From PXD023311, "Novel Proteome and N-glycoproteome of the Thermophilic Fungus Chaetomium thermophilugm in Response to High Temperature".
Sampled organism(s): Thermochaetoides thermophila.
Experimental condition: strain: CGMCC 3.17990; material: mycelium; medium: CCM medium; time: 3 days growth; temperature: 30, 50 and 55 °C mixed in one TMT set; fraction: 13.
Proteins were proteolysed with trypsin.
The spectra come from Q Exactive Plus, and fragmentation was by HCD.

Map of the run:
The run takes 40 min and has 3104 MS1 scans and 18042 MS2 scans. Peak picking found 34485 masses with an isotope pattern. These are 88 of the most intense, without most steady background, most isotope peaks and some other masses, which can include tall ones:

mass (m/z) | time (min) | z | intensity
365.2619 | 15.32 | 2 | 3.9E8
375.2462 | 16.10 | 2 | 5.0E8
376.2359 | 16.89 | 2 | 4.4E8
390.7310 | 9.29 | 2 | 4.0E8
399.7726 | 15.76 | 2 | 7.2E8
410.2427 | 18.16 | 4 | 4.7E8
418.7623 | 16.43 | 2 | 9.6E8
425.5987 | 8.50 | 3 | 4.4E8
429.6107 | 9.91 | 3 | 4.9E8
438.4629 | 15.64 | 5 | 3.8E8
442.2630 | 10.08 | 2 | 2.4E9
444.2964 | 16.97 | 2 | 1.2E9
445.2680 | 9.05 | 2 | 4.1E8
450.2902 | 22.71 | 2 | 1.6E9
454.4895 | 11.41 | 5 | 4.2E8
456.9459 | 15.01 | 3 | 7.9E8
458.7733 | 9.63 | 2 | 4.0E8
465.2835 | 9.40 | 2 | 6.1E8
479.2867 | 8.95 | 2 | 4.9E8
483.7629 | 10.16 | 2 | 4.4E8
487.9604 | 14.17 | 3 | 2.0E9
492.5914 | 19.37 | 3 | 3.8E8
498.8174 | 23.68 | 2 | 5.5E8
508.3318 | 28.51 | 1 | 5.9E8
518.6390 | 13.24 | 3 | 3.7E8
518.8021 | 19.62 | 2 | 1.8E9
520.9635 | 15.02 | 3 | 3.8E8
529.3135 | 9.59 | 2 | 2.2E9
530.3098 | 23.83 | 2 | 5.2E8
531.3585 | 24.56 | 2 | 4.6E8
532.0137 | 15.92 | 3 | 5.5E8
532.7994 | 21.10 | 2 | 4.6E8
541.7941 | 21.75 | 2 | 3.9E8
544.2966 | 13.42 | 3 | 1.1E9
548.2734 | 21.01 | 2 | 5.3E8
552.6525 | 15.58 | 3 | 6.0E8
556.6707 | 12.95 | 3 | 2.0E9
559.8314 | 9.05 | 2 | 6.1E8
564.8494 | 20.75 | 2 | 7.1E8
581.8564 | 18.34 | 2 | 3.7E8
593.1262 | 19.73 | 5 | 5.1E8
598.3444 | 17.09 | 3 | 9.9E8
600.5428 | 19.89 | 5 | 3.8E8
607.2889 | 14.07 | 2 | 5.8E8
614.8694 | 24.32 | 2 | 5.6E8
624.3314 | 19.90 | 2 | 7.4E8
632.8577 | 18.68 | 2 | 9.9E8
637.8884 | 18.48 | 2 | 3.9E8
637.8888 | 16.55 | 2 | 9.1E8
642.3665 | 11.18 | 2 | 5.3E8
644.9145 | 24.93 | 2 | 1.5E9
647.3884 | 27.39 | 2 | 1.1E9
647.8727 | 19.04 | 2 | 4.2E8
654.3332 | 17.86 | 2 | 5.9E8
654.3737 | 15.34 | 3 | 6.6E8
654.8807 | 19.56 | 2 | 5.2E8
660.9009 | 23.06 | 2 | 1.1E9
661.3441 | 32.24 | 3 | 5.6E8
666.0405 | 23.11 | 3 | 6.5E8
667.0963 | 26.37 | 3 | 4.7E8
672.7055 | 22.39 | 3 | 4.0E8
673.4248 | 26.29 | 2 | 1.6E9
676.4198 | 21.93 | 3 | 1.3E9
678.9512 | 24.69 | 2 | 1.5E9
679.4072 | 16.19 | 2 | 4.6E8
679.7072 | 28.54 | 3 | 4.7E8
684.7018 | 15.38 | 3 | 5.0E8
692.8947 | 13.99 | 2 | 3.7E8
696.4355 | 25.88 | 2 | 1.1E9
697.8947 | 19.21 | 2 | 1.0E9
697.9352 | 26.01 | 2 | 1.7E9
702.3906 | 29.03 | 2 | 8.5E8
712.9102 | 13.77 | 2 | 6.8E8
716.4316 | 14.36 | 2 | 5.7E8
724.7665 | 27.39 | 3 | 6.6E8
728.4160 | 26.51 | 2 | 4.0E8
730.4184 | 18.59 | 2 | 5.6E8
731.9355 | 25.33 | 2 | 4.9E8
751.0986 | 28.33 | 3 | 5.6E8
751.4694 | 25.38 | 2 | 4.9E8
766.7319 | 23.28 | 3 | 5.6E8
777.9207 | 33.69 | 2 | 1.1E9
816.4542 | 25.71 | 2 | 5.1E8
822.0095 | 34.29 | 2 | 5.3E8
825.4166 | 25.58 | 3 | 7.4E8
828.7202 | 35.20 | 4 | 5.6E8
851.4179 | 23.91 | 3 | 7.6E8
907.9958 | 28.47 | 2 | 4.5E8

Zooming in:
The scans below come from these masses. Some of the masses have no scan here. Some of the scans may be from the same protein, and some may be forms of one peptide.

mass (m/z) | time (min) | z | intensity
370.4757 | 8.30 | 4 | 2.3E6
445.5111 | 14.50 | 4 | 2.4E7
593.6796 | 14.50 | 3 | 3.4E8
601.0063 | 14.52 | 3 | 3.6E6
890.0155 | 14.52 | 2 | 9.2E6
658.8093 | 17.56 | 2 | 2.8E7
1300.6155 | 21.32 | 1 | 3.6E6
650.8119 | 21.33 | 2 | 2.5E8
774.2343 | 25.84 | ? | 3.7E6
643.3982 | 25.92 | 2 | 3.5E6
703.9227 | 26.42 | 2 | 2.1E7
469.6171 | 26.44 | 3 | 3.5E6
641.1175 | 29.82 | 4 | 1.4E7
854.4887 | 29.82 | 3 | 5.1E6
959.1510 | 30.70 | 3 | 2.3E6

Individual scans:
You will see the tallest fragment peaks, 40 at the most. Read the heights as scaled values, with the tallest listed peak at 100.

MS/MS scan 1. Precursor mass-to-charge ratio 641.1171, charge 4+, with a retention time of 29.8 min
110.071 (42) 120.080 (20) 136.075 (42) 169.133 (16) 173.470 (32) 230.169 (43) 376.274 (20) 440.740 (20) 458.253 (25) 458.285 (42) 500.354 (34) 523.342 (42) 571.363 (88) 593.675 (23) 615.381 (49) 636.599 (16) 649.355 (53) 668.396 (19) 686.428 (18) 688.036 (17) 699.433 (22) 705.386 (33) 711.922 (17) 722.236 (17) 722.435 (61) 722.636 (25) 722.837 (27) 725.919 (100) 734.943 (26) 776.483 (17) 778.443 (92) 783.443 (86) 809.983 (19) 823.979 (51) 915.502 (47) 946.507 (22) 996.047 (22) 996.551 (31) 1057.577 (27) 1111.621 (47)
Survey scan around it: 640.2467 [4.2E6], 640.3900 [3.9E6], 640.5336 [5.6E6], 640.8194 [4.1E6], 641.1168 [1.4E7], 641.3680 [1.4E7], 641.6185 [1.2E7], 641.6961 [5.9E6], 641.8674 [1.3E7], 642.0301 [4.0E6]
Explained peaks: 500.354 y4 | 615.381 y5 +D | 778.443 y6 +Y | 915.502 y7 +H | 458.253 y7++ | 1111.621 y9 +PV | 734.943 y10++ +K[TMT6plex] | 593.675 y12+++ +YF | 996.047 y14++ +PD | 458.285 b2 +[TMT6plex]-DI | 571.363 b3 +L | 783.443 b5 +PD | 946.507 b6 +Y | 725.919 b8++ +FK[TMT6plex] | 823.979 b10++ +PV | 688.036 b13+++ +HYD | 996.551 y8-H2O | 668.396 internal YFK[TMT6plex] | 110.071 imm(H) | 120.080 imm(F) | 136.075 imm(Y) | 230.169 cleaved tag
Best hit: [TMT6plex]-DILPDYFK[TMT6plex]PVHYDLVIR
Conf.: firm, 99%
From: Aminopeptidase (CTHT_0020550, G0S3C8, Chaetomium thermophilum)

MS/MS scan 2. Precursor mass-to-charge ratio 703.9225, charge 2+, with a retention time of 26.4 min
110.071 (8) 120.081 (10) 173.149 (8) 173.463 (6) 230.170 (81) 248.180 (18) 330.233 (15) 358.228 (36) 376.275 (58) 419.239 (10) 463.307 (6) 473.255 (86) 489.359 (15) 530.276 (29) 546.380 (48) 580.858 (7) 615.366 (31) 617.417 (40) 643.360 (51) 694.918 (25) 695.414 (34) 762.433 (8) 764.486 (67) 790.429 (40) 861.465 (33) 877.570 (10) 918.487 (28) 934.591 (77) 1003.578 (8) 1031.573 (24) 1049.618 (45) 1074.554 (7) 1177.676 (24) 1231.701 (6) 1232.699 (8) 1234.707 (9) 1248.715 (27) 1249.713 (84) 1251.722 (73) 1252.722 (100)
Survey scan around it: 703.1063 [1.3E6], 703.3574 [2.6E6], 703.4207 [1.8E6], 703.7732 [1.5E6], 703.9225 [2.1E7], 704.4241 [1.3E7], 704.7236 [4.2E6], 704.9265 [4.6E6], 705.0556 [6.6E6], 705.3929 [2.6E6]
Explained peaks: 376.275 y1 +K[TMT6plex] | 489.359 y2 +L | 546.380 y3 +G | 617.417 y4 +A | 764.486 y5 +F | 877.570 y6 +I | 934.591 y7 +G | 1049.618 y8 +D | 358.228 b1 +[TMT6plex]-Q | 473.255 b2 +D | 530.276 b3 +G | 643.360 b4 +I | 790.429 b5 +F | 861.465 b6 +A | 918.487 b7 +G | 1031.573 b8 +L | 330.233 a1 | 615.366 a4 | 762.433 a5 | 1003.578 a8 | 694.918 precursor-H2O++ | 695.414 precursor-NH3++ | 120.081 imm(F) | 230.170 cleaved tag
Best hit: [TMT6plex]-QDGIFAGLK[TMT6plex]
Conf.: firm, 99%
From: G-patch domain-containing protein (CTHT_0041140, G0SA63, Chaetomium thermophilum)

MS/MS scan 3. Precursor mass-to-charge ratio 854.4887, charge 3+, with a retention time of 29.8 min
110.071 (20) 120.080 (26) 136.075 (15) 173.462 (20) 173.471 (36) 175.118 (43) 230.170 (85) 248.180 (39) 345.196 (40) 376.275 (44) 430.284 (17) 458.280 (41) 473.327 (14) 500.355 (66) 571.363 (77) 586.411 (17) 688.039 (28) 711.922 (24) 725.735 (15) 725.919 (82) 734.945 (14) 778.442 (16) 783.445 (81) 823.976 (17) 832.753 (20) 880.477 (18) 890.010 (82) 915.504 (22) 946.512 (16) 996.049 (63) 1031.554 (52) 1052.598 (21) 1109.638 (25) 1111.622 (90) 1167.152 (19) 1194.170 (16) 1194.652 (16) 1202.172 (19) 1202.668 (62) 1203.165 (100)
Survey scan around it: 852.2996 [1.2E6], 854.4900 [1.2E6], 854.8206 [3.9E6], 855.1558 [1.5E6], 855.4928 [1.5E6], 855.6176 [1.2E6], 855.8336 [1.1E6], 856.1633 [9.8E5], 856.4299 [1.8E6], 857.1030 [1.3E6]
Same neutral mass as scan 1, in a different charge state and at about the same time. Recurring here: that scan's b8++, b10++, y4, y6, y7, y9, y10++ and y14++.
Explained peaks: 175.118 y1 +R | 500.355 y4 +LVI | 778.442 y6 +YD | 915.504 y7 +H | 1111.622 y9 +PV | 734.945 y10++ +K[TMT6plex] | 890.010 y12++ +YF | 996.049 y14++ +PD | 1052.598 y15++ +L | 345.196 b1 +[TMT6plex]-D | 458.280 b2 +I | 571.363 b3 +L | 783.445 b5 +PD | 946.512 b6 +Y | 725.919 b8++ +FK[TMT6plex] | 823.976 b10++ +PV | 1031.554 b13++ +HYD | 1194.170 b16++ +LVI | 430.284 a2 | 880.477 internal PDYFK[TMT6plex] | 110.071 imm(H) | 120.080 imm(F) | 136.075 imm(Y) | 230.170 cleaved tag
Best hit: [TMT6plex]-DILPDYFK[TMT6plex]PVHYDLVIR
Conf.: firm, 99%
From: Aminopeptidase (CTHT_0020550, G0S3C8, Chaetomium thermophilum)

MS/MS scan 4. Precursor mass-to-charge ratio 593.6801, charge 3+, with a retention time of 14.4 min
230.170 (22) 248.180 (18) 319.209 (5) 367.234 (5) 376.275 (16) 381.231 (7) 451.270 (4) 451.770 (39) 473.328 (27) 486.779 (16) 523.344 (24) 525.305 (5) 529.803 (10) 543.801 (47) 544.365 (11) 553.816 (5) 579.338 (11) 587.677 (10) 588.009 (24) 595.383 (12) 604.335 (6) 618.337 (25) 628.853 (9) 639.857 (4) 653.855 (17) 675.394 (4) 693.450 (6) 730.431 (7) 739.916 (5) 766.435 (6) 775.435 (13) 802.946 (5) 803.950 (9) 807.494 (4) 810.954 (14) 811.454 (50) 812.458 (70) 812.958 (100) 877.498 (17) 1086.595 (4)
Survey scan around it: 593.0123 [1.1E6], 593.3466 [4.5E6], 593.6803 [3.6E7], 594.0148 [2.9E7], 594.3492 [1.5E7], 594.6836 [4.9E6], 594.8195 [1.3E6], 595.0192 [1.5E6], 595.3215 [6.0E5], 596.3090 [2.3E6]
Explained peaks: 376.275 y1 +K[TMT6plex] | 473.328 y2 +P | 544.365 y3 +A | 730.431 y5 +GE | 877.498 y6 +F | 675.394 y8++ +K[TMT6plex]D | 739.916 y9++ +E | 451.770 b4++ | 525.305 b5++ +F | 553.816 b6++ +G | 618.337 b7++ +E | 653.855 b8++ +A | 587.677 precursor-H2O+++ | 588.009 precursor-NH3+++ | 230.170 cleaved tag
Best hit: [TMT6plex]-AEK[TMT6plex]DFGEAPK[TMT6plex]
Conf.: firm, 99%
From: 40S ribosomal protein S20-like protein (CTHT_0020000, G0S379, Chaetomium thermophilum)

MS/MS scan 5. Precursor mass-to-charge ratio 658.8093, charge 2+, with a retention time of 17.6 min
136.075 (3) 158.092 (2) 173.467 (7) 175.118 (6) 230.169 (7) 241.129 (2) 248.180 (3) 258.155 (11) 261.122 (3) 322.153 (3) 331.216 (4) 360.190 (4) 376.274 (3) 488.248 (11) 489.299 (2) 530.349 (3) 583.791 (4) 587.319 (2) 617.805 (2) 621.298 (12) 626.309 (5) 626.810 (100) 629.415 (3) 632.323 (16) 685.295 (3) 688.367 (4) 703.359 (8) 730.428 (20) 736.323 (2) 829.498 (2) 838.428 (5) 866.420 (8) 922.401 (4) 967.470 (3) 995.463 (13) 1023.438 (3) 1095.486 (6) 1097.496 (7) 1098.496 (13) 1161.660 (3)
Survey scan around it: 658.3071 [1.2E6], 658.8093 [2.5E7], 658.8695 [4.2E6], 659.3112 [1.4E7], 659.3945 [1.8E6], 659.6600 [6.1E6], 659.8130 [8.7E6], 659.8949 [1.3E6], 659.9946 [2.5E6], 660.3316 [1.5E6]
Explained peaks: 175.118 y1 +R | 322.153 y2 +M[Oxidation] | 685.295 y5 +AYE | 331.216 b1 +[TMT6plex]-T | 632.323 b3 +WD | 703.359 b4 +A | 866.420 b5 +Y | 995.463 b6 +E | 158.092 y1-NH3 | 258.155 y2-CH4SO | 621.298 y5-CH4SO | 736.323 y6-CH4SO | 922.401 y7-CH4SO | 489.299 a2 | 838.428 a5 | 967.470 a6 | 626.810 precursor-CH4SO++ | 136.075 imm(Y) | 230.169 cleaved tag
Best hit: [TMT6plex]-TWDAYEM[Oxidation]R
Conf.: firm, 99%
From: 40S ribosomal protein S20-like protein (CTHT_0020000, G0S379, Chaetomium thermophilum)

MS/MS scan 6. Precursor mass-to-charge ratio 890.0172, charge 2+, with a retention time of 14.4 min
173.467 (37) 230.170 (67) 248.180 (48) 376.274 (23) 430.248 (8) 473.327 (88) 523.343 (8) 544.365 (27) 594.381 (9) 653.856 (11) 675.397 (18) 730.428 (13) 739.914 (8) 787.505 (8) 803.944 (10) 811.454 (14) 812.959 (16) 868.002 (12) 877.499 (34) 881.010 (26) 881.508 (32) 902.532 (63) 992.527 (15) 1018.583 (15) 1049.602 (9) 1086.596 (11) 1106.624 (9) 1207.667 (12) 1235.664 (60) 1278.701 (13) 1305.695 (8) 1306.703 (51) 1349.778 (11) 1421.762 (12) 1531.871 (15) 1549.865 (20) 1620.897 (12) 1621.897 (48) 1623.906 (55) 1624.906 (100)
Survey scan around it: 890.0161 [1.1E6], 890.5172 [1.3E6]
Same neutral mass as scan 4, at another charge and at about the same time. Shared peaks include scan 4's b8++, y1, y2, y3, y5, y6, y8++ and y9++.
Explained peaks: 376.274 y1 +K[TMT6plex] | 473.327 y2 +P | 544.365 y3 +A | 730.428 y5 +GE | 877.499 y6 +F | 992.527 y7 +D | 1349.778 y8 +K[TMT6plex] | 675.397 y8++ | 739.914 y9++ +E | 430.248 b2 +[TMT6plex]-AE | 787.505 b3 +K[TMT6plex] | 902.532 b4 +D | 1049.602 b5 +F | 1106.624 b6 +G | 1235.664 b7 +E | 1306.703 b8 +A | 653.856 b8++ | 1207.667 a7 | 1278.701 a8 | 881.010 precursor-H2O++ | 881.508 precursor-NH3++ | 230.170 cleaved tag
Best hit: [TMT6plex]-AEK[TMT6plex]DFGEAPK[TMT6plex]
Conf.: firm, 99%
From: 40S ribosomal protein S20-like protein (CTHT_0020000, G0S379, Chaetomium thermophilum)

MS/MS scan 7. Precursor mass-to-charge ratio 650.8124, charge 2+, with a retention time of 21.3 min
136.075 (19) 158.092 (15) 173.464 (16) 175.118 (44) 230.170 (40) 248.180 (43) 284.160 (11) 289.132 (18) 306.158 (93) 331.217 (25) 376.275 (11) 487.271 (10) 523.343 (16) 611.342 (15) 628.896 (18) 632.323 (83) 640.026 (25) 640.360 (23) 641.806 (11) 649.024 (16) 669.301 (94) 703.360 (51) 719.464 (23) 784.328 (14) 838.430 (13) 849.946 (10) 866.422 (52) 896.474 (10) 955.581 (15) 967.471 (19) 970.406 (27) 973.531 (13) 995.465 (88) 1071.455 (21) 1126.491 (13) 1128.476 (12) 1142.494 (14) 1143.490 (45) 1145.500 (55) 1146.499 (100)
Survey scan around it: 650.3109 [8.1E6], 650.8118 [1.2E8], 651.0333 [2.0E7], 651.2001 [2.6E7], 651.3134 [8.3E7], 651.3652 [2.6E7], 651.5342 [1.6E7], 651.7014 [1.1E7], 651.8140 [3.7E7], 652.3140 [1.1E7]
Relative to scan 5, the neutral mass is about 15.99 Da lighter. Recurring here: that scan's b1, b3, b4, b5, b6 and y1. Shifted by that mass: that scan's y2 to 306.158, y5 to 669.301.
Explained peaks: 175.118 y1 +R | 306.158 y2 +M | 669.301 y5 +AYE | 784.328 y6 +D | 970.406 y7 +W | 331.217 b1 +[TMT6plex]-T | 632.323 b3 +WD | 703.360 b4 +A | 866.422 b5 +Y | 995.465 b6 +E | 158.092 y1-NH3 | 289.132 y2-NH3 | 838.430 a5 | 967.471 a6 | 641.806 precursor-H2O++ | 136.075 imm(Y) | 230.170 cleaved tag
Best hit: [TMT6plex]-TWDAYEMR
Conf.: firm, 99%
From: 40S ribosomal protein S20-like protein (CTHT_0020000, G0S379, Chaetomium thermophilum)

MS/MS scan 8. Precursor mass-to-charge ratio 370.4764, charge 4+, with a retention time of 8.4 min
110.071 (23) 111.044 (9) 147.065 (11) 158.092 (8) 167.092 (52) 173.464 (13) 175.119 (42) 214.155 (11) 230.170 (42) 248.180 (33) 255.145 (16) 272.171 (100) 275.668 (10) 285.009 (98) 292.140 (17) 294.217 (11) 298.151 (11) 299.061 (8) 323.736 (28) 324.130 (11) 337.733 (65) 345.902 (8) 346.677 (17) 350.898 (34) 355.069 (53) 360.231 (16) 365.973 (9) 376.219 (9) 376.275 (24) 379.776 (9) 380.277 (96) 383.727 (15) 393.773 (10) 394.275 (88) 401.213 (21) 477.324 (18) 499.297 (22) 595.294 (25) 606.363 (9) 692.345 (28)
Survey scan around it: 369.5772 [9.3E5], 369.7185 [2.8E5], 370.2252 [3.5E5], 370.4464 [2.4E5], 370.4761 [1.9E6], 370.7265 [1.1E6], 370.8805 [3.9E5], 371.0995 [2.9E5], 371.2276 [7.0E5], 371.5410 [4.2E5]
Explained peaks: 175.119 y1 +R | 272.171 y2 +P | 401.213 y3 +E | 595.294 y4 +H[Carbamidomethyl] | 298.151 y4++ | 692.345 y5 +P | 346.677 y5++ | 294.217 b1++ +[TMT6plex]-K[TMT6plex] | 337.733 b2++ +S | 394.275 b3++ +I | 360.231 b5+++ +PH[Carbamidomethyl] | 158.092 y1-NH3 | 255.145 y2-NH3 | 365.973 precursor-H2O++++ | 292.140 internal PH[Carbamidomethyl] | 324.130 internal H[Carbamidomethyl]E | 110.071 imm(H) | 230.170 cleaved tag
Best hit: [TMT6plex]-K[TMT6plex]SIPH[Carbamidomethyl]EPR
Conf.: fair, 75%
From: 60S ribosomal protein L25-like protein (CTHT_0023650, G0S507, Chaetomium thermophilum), if the peptide is right

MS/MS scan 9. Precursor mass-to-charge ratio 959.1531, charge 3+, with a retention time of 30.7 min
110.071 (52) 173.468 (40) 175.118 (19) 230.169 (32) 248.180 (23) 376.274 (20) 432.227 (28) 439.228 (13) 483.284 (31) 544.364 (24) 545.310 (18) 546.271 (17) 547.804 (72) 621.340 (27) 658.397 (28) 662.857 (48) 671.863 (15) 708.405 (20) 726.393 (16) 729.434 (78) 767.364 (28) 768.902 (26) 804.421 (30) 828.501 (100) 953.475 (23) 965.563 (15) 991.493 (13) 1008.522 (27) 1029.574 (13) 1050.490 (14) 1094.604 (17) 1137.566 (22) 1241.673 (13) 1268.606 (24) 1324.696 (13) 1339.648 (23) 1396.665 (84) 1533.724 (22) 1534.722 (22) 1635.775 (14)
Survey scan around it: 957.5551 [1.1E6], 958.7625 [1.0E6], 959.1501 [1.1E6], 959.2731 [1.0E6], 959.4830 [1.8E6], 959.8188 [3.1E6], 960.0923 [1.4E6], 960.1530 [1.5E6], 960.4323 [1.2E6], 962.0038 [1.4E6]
Explained peaks: 175.118 y1 +R | 439.228 y3 +TY | 708.405 y6 +GLV | 1008.522 y8 +NW | 1137.566 y9 +E | 1268.606 y10 +M | 1339.648 y11 +A | 1396.665 y12 +G | 1533.724 y13 +H | 767.364 y13++ | 432.227 b2 +[TMT6plex]-SD | 545.310 b3 +I | 658.397 b4 +L | 729.434 b5 +A | 828.501 b6 +V | 965.563 b7 +H | 483.284 b7++ | 1094.604 b8 +E | 547.804 b8++ | 1241.673 b9 +F | 621.340 b9++ | 671.863 b10++ +T | 768.902 b12++ +HG | 804.421 b13++ +A | 991.493 b16++ +MEN | 1324.696 b10-H2O | 662.857 b10-H2O++ | 953.475 precursor-NH3+++ | 110.071 imm(H) | 230.169 cleaved tag | 1534.722 y13 isotope
Best hit: [TMT6plex]-SDILAVHEFTHGAMENWGLVTYR
Conf.: firm, 99%
From: Aminopeptidase (CTHT_0020550, G0S3C8, Chaetomium thermophilum)

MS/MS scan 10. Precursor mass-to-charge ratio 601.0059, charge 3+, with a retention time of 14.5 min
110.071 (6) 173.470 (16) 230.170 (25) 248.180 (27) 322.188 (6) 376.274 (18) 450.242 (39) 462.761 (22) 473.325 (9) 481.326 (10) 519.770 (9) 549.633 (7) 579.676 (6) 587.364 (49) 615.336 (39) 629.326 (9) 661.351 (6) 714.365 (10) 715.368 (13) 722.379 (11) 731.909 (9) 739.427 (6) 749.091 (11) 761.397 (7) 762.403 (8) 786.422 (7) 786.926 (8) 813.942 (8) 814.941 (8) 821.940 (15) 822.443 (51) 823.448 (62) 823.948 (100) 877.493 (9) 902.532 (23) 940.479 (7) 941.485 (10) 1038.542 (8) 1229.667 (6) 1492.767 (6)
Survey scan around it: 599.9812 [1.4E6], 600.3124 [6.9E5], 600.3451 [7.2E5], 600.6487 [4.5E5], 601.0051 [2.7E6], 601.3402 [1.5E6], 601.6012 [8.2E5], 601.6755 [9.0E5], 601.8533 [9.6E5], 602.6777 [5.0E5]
Explained peaks: 376.274 y1 +K[TMT6plex] | 473.325 y2 +P | 450.242 y6++ | 902.532 b4 | 629.326 b7++ +FGE[Cation:Na] | 230.170 cleaved tag
Best hit: [TMT6plex]-AEK[TMT6plex]DFGEAPK[TMT6plex] plus a sodium ion in place of a proton (+21.982 Da), site not determined
Conf.: tentative, 40%
From: 40S ribosomal protein S20-like protein (CTHT_0020000, G0S379, Chaetomium thermophilum), if the peptide is right

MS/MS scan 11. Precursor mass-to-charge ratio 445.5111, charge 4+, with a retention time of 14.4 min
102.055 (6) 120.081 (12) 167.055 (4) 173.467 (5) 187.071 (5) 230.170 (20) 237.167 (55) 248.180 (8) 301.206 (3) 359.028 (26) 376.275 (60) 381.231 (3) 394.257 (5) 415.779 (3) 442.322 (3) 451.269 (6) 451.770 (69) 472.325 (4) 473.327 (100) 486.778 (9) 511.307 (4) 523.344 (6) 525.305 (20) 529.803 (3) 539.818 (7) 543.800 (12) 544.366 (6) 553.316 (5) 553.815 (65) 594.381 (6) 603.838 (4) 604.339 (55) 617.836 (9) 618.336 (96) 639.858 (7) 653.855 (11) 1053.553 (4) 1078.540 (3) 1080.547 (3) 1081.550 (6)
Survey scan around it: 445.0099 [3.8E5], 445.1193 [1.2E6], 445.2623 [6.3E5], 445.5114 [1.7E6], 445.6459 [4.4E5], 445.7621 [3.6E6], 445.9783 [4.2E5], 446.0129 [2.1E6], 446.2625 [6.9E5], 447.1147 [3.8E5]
Same neutral mass as scan 4, in a different charge state and at about the same time. The peaks in common include scan 4's b4++, b5++, b6++, b7++, b8++, y1, y2 and y3.
Explained peaks: 376.275 y1 +K[TMT6plex] | 473.327 y2 +P | 237.167 y2++ | 544.366 y3 +A | 301.206 b1 +[TMT6plex]-A | 394.257 b3++ +EK[TMT6plex] | 451.770 b4++ +D | 525.305 b5++ +F | 553.815 b6++ +G | 618.336 b7++ +E | 653.855 b8++ +A | 187.071 internal GE | 102.055 imm(E) | 120.081 imm(F) | 230.170 cleaved tag
Best hit: [TMT6plex]-AEK[TMT6plex]DFGEAPK[TMT6plex]
Conf.: firm, 99%
From: 40S ribosomal protein S20-like protein (CTHT_0020000, G0S379, Chaetomium thermophilum)

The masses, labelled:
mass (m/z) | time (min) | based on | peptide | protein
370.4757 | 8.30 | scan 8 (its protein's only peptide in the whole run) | [TMT6plex]-K[TMT6plex]SIPH[Carbamidomethyl]EPR (uncertain) | 60S ribosomal protein L25-like protein (G0S507), if the peptide is right (rests on one peptide)
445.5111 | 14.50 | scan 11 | [TMT6plex]-AEK[TMT6plex]DFGEAPK[TMT6plex] | 40S ribosomal protein S20-like protein (G0S379)
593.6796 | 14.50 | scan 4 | [TMT6plex]-AEK[TMT6plex]DFGEAPK[TMT6plex] | 40S ribosomal protein S20-like protein (G0S379)
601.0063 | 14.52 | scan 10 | [TMT6plex]-AEK[TMT6plex]DFGEAPK[TMT6plex] with a sodium ion in place of a proton (+21.982 Da); the site is not settled (only a guess) | 40S ribosomal protein S20-like protein (G0S379), if the peptide is right
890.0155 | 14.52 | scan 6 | [TMT6plex]-AEK[TMT6plex]DFGEAPK[TMT6plex] | 40S ribosomal protein S20-like protein (G0S379)
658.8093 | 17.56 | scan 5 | [TMT6plex]-TWDAYEM[Oxidation]R | 40S ribosomal protein S20-like protein (G0S379)
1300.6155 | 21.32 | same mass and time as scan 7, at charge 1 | [TMT6plex]-TWDAYEMR | 40S ribosomal protein S20-like protein (G0S379)
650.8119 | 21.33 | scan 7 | [TMT6plex]-TWDAYEMR | 40S ribosomal protein S20-like protein (G0S379)
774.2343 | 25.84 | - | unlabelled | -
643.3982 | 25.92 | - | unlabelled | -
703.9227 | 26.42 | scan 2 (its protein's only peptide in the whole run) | [TMT6plex]-QDGIFAGLK[TMT6plex] | G-patch domain-containing protein (G0SA63) (rests on one peptide)
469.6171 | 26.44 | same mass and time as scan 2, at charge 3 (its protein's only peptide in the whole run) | [TMT6plex]-QDGIFAGLK[TMT6plex] | G-patch domain-containing protein (G0SA63) (rests on one peptide)
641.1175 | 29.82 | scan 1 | [TMT6plex]-DILPDYFK[TMT6plex]PVHYDLVIR | Aminopeptidase (G0S3C8)
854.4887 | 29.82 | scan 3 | [TMT6plex]-DILPDYFK[TMT6plex]PVHYDLVIR | Aminopeptidase (G0S3C8)
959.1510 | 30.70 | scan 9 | [TMT6plex]-SDILAVHEFTHGAMENWGLVTYR | Aminopeptidase (G0S3C8)

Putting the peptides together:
- Scans 1, 3 and 9: 2 peptides of Aminopeptidase (CTHT_0020550, G0S3C8, Chaetomium thermophilum). These scans cover residues 5-21 and 271-293 of its 884 residues.
- Scans 4, 5, 6, 7 and 11: 2 peptides of 40S ribosomal protein S20-like protein (CTHT_0020000, G0S379, Chaetomium thermophilum). These scans cover residues 6-15 and 75-82 of its 116 residues. Scan 10 may belong here too.